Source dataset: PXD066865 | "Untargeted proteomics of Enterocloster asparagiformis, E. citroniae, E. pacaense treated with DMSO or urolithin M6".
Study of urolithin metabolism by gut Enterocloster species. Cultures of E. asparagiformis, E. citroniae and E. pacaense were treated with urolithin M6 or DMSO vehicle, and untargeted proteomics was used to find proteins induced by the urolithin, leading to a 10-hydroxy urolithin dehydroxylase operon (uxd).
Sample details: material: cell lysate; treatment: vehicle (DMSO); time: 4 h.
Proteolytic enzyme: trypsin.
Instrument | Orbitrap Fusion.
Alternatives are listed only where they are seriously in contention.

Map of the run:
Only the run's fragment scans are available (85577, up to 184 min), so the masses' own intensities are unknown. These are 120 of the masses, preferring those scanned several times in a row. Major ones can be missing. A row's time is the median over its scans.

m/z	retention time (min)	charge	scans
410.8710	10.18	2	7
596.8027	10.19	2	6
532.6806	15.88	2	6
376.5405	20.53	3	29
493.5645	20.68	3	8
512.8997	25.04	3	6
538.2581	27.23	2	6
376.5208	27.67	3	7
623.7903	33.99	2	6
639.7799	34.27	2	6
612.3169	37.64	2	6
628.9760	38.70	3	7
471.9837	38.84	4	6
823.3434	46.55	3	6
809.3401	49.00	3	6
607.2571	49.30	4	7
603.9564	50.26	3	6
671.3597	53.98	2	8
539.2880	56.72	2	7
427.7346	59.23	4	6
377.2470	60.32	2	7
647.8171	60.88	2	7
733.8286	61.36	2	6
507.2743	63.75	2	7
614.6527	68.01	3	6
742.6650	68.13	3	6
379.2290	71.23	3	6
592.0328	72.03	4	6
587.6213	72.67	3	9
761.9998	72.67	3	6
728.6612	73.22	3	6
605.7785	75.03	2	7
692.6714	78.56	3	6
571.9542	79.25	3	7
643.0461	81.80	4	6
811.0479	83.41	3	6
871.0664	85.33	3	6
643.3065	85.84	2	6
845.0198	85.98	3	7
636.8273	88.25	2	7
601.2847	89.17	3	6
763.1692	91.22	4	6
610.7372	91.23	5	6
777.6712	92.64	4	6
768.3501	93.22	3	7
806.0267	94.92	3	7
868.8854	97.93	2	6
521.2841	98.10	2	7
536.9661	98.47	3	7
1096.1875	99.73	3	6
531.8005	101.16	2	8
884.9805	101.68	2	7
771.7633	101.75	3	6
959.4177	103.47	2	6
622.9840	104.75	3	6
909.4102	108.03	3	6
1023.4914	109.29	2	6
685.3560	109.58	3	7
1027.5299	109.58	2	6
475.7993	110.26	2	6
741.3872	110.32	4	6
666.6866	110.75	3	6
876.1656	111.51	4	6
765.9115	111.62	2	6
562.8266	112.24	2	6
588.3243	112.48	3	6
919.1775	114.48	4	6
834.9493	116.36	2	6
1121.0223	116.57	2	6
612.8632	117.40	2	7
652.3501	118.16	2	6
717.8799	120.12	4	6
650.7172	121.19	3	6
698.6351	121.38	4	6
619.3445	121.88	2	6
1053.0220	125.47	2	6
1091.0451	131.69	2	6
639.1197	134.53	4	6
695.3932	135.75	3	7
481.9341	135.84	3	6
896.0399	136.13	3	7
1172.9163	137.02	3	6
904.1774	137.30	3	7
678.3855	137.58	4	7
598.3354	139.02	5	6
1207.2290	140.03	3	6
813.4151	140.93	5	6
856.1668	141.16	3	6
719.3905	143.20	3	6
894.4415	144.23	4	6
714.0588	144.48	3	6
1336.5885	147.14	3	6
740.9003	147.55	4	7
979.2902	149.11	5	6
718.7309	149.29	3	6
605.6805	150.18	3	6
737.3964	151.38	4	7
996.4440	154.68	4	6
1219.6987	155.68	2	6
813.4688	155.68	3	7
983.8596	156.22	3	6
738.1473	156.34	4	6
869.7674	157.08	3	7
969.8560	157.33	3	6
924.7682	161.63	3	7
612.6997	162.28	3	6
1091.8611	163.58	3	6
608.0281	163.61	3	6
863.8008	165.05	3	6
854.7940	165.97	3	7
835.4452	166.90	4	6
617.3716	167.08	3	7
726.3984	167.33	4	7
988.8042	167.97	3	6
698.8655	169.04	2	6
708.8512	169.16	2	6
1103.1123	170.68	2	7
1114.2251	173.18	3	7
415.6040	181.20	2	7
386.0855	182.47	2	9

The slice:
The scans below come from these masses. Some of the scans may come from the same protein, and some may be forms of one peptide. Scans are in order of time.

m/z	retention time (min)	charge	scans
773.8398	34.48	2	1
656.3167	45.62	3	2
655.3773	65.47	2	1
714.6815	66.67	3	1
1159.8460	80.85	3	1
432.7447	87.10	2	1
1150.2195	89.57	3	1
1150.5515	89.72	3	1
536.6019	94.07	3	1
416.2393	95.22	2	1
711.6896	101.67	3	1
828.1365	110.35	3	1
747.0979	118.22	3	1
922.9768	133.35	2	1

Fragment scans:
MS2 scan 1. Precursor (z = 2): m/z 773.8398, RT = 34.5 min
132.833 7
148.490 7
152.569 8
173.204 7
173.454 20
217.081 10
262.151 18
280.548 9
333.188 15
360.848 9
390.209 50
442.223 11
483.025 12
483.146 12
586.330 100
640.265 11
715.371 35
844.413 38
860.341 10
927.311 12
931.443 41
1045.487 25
Putative peptide: TDNGNNSEEPVGASR - 99%
Protein: DUF4190 domain-containing protein (ABID13_000227, A0ABV2FRF7, Enterocloster citroniae)
Fragment annotation: 586.330 -> y_6, 390.209 -> y_4, 931.443 -> y_9, 844.413 -> y_8, 715.371 -> y_7, 1045.487 -> y_10, 262.151 -> y_2, 333.188 -> y_3, 217.081 -> b_2

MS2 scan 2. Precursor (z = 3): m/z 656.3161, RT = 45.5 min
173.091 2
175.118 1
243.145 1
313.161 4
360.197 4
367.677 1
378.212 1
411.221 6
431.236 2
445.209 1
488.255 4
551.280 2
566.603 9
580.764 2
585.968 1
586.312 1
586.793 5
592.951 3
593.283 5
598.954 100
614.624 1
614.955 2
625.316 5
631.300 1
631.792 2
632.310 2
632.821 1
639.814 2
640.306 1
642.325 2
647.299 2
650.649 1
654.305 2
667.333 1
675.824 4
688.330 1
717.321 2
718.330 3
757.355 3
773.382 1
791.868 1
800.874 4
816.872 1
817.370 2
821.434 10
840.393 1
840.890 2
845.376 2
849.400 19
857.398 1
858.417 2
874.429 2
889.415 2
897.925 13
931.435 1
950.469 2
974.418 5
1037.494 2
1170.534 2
Putative peptide: TAPPSYSGQQEPVHQGAGR - 99%
Protein: DUF4190 domain-containing protein (ABID13_000227, A0ABV2FRF7, Enterocloster citroniae)
Fragment annotation: 598.954 -> y_17^3, 849.400 -> y_16^2, 897.925 -> y_17^2, 821.434 -> y_8, 566.603 -> y_16^3, 411.221 -> y_8^2, 625.316 -> y_6, 360.197 -> y_4, 313.161 -> y_6^2, 800.874 -> y_15^2, 488.255 -> y_5, 675.824 -> y_13^2, 757.355 -> y_14^2, 632.310 -> y_12^2, 173.091 -> b_2, 840.890 -> y_16-17^2, 950.469 -> y_9, 445.209 -> PPSY internal, 840.393 -> y_16-18^2, 791.868 -> y_15-18^2, 175.118 -> y_1

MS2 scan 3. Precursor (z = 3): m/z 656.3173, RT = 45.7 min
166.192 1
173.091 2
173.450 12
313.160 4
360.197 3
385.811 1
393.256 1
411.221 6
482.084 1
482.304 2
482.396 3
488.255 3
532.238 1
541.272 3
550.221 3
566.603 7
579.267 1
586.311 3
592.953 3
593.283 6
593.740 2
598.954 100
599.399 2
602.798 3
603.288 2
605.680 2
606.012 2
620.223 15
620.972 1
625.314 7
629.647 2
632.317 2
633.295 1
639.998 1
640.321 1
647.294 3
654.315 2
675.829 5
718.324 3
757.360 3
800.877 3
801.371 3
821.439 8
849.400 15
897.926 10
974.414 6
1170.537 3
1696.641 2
Same precursor as scan 2 and at about the same time. The peaks in common include scan 2's y_12^2, y_13^2, y_14^2, y_15^2, y_16^2, y_16^3, y_17^2 and y_17^3.
Putative peptide: TAPPSYSGQQEPVHQGAGR - 99%
Protein: DUF4190 domain-containing protein (ABID13_000227, A0ABV2FRF7, Enterocloster citroniae)
Fragment annotation: 598.954 -> y_17^3, 849.400 -> y_16^2, 897.926 -> y_17^2, 821.439 -> y_8, 566.603 -> y_16^3, 625.314 -> y_6, 411.221 -> y_8^2, 675.829 -> y_13^2, 313.160 -> y_6^2, 488.255 -> y_5, 360.197 -> y_4, 800.877 -> y_15^2, 757.360 -> y_14^2, 173.091 -> b_2, 632.317 -> y_12^2, 532.238 -> PPSYS internal

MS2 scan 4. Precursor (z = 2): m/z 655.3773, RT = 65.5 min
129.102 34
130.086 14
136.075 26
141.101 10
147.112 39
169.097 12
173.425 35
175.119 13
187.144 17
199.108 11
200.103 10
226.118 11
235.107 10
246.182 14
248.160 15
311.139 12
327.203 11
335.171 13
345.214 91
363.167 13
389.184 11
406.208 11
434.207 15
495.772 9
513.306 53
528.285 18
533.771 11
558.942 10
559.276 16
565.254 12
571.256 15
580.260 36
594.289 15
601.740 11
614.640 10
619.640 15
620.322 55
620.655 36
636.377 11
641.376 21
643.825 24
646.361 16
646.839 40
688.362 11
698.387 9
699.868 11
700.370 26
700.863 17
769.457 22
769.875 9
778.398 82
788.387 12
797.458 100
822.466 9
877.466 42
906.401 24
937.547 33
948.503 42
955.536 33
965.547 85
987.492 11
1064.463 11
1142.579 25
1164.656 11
Putative peptide: RLEELGVPAPTK - 99%
Protein: Extracellular solute-binding protein (ABID13_001898, A0A3E2VDQ1, Enterocloster citroniae)
Fragment annotation: 797.458 -> b_7, 345.214 -> y_3, 965.547 -> b_9, 513.306 -> y_5, 948.503 -> b_9-17, 147.112 -> y_1, 129.102 -> y_1-18, 937.547 -> a_9, 769.457 -> a_7, 641.376 -> b_5, 528.285 -> b_4, 248.160 -> y_2, 130.086 -> y_1-17, 327.203 -> y_3-18, 698.387 -> b_6

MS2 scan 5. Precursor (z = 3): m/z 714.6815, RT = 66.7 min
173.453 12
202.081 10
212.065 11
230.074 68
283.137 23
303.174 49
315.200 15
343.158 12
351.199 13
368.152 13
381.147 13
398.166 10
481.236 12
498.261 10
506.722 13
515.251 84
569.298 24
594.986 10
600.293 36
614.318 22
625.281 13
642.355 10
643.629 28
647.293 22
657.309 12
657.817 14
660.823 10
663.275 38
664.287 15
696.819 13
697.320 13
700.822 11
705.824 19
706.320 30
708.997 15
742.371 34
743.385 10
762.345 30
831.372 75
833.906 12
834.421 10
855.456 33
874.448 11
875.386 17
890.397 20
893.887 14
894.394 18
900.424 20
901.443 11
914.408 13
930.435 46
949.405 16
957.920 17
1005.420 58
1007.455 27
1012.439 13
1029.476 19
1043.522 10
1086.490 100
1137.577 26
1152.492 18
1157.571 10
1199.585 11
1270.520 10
Putative peptide: HQDPGQVQDPGQLQVPDQR - 99%
Protein: DUF4190 domain-containing protein (ABID13_000227, A0ABV2FRF7, Enterocloster citroniae)
Fragment annotation: 515.251 -> y_4, 1005.420 -> b_9, 303.174 -> y_2, 930.435 -> y_17-17^2, 663.275 -> b_6, 742.371 -> y_6, 855.456 -> y_7, 762.345 -> b_7, 1137.577 -> y_10, 569.298 -> y_10^2, 283.137 -> PGQ internal, 614.318 -> y_5, 890.397 -> b_8, 708.997 -> p-17^3, 625.281 -> PGQVQD internal, 381.147 -> b_3, 700.822 -> b_13^2, 1270.520 -> b_12-17
Another precursor seems to contribute: DNIGEEEYKGFK (2+), giving 230.074 -> b_2, 343.158 -> b_3, 351.199 -> y_3, 642.355 -> y_5, 1029.476 -> y_8, 1086.490 -> y_9, 1199.585 -> y_10

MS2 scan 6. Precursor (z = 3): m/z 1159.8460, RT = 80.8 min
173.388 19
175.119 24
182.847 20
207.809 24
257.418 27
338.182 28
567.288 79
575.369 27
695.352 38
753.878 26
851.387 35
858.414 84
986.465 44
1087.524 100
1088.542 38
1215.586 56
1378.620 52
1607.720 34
Putative peptide: GPGYQQGYQGDGQNQYQTQYQTQYQTQYR with an M+1 precursor - 90%
Protein: DUF4190 domain-containing protein (ABID13_000227, A0ABV2FRF7, Enterocloster citroniae)
Fragment annotation: 1087.524 -> y_8, 858.414 -> y_6, 567.288 -> y_4, 1215.586 -> y_9, 1378.620 -> y_10, 986.465 -> y_7, 695.352 -> y_5, 1607.720 -> y_12, 338.182 -> y_2, 175.119 -> y_1

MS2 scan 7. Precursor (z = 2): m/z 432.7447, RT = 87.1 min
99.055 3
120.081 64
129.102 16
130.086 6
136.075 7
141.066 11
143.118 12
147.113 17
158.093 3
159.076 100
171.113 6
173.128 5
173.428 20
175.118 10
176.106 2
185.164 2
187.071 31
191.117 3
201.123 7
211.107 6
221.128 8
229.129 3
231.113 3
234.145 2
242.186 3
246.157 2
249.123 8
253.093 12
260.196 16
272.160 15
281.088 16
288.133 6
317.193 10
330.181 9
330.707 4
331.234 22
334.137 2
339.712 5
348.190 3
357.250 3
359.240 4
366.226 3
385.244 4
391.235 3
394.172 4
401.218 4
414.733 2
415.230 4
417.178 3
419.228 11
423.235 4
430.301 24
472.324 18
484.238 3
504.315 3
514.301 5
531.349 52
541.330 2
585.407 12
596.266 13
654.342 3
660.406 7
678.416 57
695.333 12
Putative peptide: DAFTVALK - 99%
Protein: Extracellular solute-binding protein (ABID13_001898, A0A3E2VDQ1, Enterocloster citroniae)
Fragment annotation: 159.076 -> a_2, 120.081 -> imm(F), 678.416 -> y_6, 531.349 -> y_5, 187.071 -> b_2, 430.301 -> y_4, 331.234 -> y_3, 147.113 -> y_1, 129.102 -> y_1-18, 260.196 -> y_2, 272.160 -> TVA internal, 143.118 -> VA-28 internal, 419.228 -> AFTV internal, 330.181 -> FTV-18 internal, 249.123 -> FT internal, 221.128 -> FT-28 internal, 660.406 -> y_6-18, 201.123 -> TV internal, 130.086 -> y_1-17, 171.113 -> VA internal, 339.712 -> y_6^2, 173.128 -> TV-28 internal, 385.244 -> TVAL internal, 330.707 -> y_6-18^2, 242.186 -> y_2-18, 231.113 -> FT-18 internal, 348.190 -> FTV internal, 366.226 -> y_7-18^2, 417.178 -> b_4-18, 334.137 -> b_3

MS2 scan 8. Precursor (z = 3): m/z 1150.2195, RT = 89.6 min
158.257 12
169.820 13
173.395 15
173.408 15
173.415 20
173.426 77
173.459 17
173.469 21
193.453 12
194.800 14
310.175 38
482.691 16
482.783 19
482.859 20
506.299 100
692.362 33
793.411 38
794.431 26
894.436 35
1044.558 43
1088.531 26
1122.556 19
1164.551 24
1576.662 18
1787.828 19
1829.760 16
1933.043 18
Putative peptide: NISGPNPISQNPNSQNPISQN(+0.98)GTGPNQGEPVYK - 35%; or NISGPNPISQNPNSQNPISQNGTGPNQGEPVYK with an M+1 precursor - 5%; or NISGPNPISQNPNSQN(+0.98)PISQNGTGPNQGEPVYK - 5%; or NISGPNPISQNPN(+0.98)SQNPISQNGTGPNQGEPVYK - 5%
Protein: DUF4190 domain-containing protein (ABID13_000227, A0ABV2FRF7, Enterocloster citroniae), if the peptide is right
Fragment annotation (top candidate): 506.299 -> y_4, 310.175 -> y_2, 793.411 -> b_8, 692.362 -> y_6, 1088.531 -> y_10, 1122.556 -> b_11

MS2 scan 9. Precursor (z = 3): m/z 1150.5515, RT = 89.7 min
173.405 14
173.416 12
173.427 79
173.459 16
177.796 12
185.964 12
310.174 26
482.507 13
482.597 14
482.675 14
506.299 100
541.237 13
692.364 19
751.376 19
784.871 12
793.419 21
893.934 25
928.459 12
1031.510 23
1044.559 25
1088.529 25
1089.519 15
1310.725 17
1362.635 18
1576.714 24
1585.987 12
Putative peptide: NISGPNPISQNPNSQNPISQN(+0.98)GTGPNQGEPVYK with an M+1 precursor - 85%
Protein: DUF4190 domain-containing protein (ABID13_000227, A0ABV2FRF7, Enterocloster citroniae)
Fragment annotation: 506.299 -> y_4, 310.174 -> y_2, 893.934 -> y_17^2, 1088.529 -> y_10, 1576.714 -> y_15, 1031.510 -> y_9, 793.419 -> b_8, 692.364 -> y_6, 541.237 -> PNSQN internal

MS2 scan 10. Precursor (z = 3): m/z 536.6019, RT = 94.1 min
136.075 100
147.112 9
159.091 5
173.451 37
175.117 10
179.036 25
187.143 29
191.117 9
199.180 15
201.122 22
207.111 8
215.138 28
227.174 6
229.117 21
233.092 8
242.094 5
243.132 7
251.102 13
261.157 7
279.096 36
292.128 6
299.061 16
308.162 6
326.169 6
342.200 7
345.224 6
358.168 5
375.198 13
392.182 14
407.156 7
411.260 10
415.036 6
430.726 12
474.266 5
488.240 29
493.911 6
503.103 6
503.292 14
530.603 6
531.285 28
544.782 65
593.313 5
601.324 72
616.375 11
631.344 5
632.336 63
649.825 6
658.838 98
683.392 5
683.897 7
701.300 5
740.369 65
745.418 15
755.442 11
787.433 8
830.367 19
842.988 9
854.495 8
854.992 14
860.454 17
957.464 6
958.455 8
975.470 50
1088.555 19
Putative peptide: GAYDLLDDELKNNK - 99%
Protein: Extracellular solute-binding protein (ABID13_001898, A0A3E2VDQ1, Enterocloster citroniae)
Fragment annotation: 136.075 -> imm(Y), 658.838 -> y_11^2, 601.324 -> y_10^2, 740.369 -> y_12^2, 544.782 -> y_9^2, 975.470 -> y_8, 279.096 -> YD internal, 488.240 -> y_8^2, 215.138 -> EL-28 internal, 201.122 -> DL-28 internal, 229.117 -> DL internal, 1088.555 -> y_9, 860.454 -> y_7, 745.418 -> y_6, 199.180 -> LL-28 internal, 503.292 -> y_4, 392.182 -> YDL internal, 251.102 -> YD-28 internal, 375.198 -> y_3, 430.726 -> y_7^2, 616.375 -> y_5, 147.112 -> y_1, 261.157 -> y_2, 342.200 -> DLL internal, 407.156 -> b_4, 243.132 -> EL internal, 227.174 -> LL internal, 957.464 -> y_8-18, 530.603 -> p-18^3, 649.825 -> y_11-18^2, 292.128 -> b_3, 358.168 -> y_3-17

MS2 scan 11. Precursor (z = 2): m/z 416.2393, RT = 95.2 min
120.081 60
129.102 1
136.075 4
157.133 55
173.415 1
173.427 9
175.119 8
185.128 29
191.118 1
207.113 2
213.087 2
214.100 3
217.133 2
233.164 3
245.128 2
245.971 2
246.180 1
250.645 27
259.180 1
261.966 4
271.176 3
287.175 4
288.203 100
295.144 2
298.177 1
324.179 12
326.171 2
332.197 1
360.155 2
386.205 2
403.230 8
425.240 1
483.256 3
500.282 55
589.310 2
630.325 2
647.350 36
Putative peptide: ALFPDIR - 98%
Protein: Extracellular solute-binding protein (ABID13_001898, A0A3E2VDQ1, Enterocloster citroniae)
Fragment annotation: 288.203 -> y_2, 120.081 -> imm(F), 500.282 -> y_4, 157.133 -> a_2, 647.350 -> y_5, 185.128 -> b_2, 250.645 -> y_4^2, 324.179 -> y_5^2, 403.230 -> y_3, 175.119 -> y_1, 271.176 -> y_2-17, 483.256 -> y_4-17, 213.087 -> PD internal, 360.155 -> FPD internal, 326.171 -> PDI internal, 630.325 -> y_5-17, 386.205 -> y_3-17, 217.133 -> FP-28 internal, 245.128 -> FP internal, 332.197 -> b_3

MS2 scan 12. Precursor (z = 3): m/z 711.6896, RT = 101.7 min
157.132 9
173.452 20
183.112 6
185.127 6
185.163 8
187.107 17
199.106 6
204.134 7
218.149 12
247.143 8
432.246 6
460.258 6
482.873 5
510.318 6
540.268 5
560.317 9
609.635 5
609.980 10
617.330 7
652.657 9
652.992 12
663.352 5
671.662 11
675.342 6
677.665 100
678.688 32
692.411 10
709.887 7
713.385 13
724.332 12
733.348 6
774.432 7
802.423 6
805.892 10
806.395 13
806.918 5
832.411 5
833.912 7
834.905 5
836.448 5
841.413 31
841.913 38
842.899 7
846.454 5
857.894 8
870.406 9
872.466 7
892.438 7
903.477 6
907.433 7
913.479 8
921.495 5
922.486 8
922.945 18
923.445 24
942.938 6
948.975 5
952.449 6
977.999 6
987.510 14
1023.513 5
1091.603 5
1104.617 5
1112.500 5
Putative peptide: no peptide assigned

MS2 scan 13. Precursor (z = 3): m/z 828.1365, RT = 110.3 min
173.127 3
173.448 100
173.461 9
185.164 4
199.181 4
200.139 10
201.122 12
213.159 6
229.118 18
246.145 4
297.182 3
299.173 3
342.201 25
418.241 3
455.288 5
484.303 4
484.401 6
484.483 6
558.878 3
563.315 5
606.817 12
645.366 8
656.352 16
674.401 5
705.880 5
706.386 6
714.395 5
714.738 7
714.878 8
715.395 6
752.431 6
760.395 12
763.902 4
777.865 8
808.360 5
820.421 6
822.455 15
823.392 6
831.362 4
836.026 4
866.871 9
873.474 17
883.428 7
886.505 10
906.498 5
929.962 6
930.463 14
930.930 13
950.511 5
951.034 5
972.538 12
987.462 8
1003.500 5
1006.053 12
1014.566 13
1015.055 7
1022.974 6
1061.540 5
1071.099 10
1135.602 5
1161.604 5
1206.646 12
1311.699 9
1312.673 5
Putative peptide: DLLIQQKPLVQAYVIDQVRDK - 99%
Protein: Extracellular solute-binding protein (ABID13_001898, A0A3E2VDQ1, Enterocloster citroniae)
Fragment annotation: 342.201 -> b_3, 229.118 -> b_2, 873.474 -> y_7, 822.455 -> y_14^2, 1014.566 -> y_17^2, 201.122 -> a_2, 1006.053 -> y_17-17^2, 1206.646 -> y_10, 972.538 -> y_8, 760.395 -> y_6, 886.505 -> y_15^2, 1071.099 -> y_18^2, 645.366 -> y_5, 674.401 -> b_12^2, 455.288 -> b_4, 1135.602 -> y_9, 299.173 -> VQA internal, 418.241 -> y_3

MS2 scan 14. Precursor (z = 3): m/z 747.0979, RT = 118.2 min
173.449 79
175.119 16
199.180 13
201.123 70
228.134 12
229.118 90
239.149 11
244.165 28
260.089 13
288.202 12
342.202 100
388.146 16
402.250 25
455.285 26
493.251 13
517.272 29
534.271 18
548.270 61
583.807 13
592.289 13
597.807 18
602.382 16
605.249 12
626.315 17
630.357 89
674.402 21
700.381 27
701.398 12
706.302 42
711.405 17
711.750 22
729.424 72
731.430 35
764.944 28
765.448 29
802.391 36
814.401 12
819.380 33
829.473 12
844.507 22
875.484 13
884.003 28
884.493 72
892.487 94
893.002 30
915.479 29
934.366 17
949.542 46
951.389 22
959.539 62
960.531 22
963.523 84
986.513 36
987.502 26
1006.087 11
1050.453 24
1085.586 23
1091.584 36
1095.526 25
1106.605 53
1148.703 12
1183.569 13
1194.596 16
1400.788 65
Relative to scan 13, this peptide measures about 243.12 Da lighter. Recurring here: scan 13's b_2, b_3, b_4 and b_12^2. Moved by the same mass: that scan's y_3 to 175.119 (y_1 here), y_5 to 402.250 (y_3 here), y_6 to 517.272 (y_4 here), y_7 to 630.357 (y_5 here), y_8 to 729.424 (y_6 here).
Putative peptide: DLLIQQKPLVQAYVIDQVR - 99%
Protein: Extracellular solute-binding protein (ABID13_001898, A0A3E2VDQ1, Enterocloster citroniae)
Fragment annotation: 342.202 -> b_3, 892.487 -> y_7, 229.118 -> b_2, 630.357 -> y_5, 963.523 -> y_8, 884.493 -> y_15-17^2, 729.424 -> y_6, 201.123 -> a_2, 1400.788 -> y_12, 949.542 -> y_16^2, 1091.584 -> y_9, 893.002 -> y_15^2, 517.272 -> y_4, 765.448 -> y_13^2+i, 884.003 -> y_15-18^2, 764.944 -> y_13^2, 455.285 -> b_4, 402.250 -> y_3, 674.402 -> b_12^2, 711.405 -> b_6, 175.119 -> y_1, 1148.703 -> b_10, 228.134 -> VQ internal, 1006.087 -> y_17^2

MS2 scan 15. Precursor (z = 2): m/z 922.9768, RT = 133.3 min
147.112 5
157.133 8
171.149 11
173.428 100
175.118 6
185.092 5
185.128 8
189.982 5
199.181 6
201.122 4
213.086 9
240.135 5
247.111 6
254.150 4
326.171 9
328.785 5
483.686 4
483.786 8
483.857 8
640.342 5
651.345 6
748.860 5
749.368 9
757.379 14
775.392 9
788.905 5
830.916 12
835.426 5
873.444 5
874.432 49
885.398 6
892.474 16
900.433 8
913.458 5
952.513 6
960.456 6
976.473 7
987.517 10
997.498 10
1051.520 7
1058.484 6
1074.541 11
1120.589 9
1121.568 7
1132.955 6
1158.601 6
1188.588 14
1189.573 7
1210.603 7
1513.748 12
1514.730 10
Putative peptide: ALFPDINSLPNC[+58.0055]EIIK - 90%
Protein: a variant or close relative of Extracellular solute-binding protein (ABID13_001898, A0A3E2VDQ1, Enterocloster citroniae)
Fragment annotation: 874.432 -> y_7, 757.379 -> y_13^2, 1188.588 -> y_10, 830.916 -> y_14^2, 1513.748 -> y_13, 1074.541 -> y_9, 987.517 -> y_8, 749.368 -> y_13-17^2+i, 326.171 -> PDI internal, 157.133 -> a_2, 185.128 -> b_2, 651.345 -> y_11^2, 748.860 -> y_13-17^2, 147.112 -> y_1

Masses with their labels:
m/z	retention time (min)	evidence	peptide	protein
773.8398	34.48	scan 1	TDNGNNSEEPVGASR	DUF4190 domain-containing protein (A0ABV2FRF7)
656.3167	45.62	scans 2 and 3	TAPPSYSGQQEPVHQGAGR	DUF4190 domain-containing protein (A0ABV2FRF7)
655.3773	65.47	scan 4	RLEELGVPAPTK	Extracellular solute-binding protein (A0A3E2VDQ1)
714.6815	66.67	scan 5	HQDPGQVQDPGQLQVPDQR	DUF4190 domain-containing protein (A0ABV2FRF7)
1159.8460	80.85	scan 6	GPGYQQGYQGDGQNQYQTQYQTQYQTQYR with an M+1 precursor	DUF4190 domain-containing protein (A0ABV2FRF7)
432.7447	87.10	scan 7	DAFTVALK	Extracellular solute-binding protein (A0A3E2VDQ1)
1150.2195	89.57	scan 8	NISGPNPISQNPNSQNPISQN(+0.98)GTGPNQGEPVYK (only a guess)	DUF4190 domain-containing protein (A0ABV2FRF7), if the peptide is right
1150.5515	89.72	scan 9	NISGPNPISQNPNSQNPISQN(+0.98)GTGPNQGEPVYK with an M+1 precursor	DUF4190 domain-containing protein (A0ABV2FRF7)
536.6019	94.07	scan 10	GAYDLLDDELKNNK	Extracellular solute-binding protein (A0A3E2VDQ1)
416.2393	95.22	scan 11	ALFPDIR	Extracellular solute-binding protein (A0A3E2VDQ1)
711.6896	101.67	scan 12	unassigned	-
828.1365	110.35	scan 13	DLLIQQKPLVQAYVIDQVRDK	Extracellular solute-binding protein (A0A3E2VDQ1)
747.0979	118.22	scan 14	DLLIQQKPLVQAYVIDQVR	Extracellular solute-binding protein (A0A3E2VDQ1)
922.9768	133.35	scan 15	ALFPDINSLPNC[+58.0055]EIIK	a variant or close relative of Extracellular solute-binding protein (A0A3E2VDQ1)

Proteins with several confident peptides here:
- Scans 1, 2, 3, 5, 6 and 9: 5 peptides of DUF4190 domain-containing protein (ABID13_000227, A0ABV2FRF7, Enterocloster citroniae). These scans cover residues 21-35, 115-185 and 198-226 of its 315 residues. Scan 8 may belong here too.
- Scans 4, 7, 10, 11, 13, 14 and 15: 7 peptides of Extracellular solute-binding protein (ABID13_001898, A0A3E2VDQ1, Enterocloster citroniae) or of its close relatives.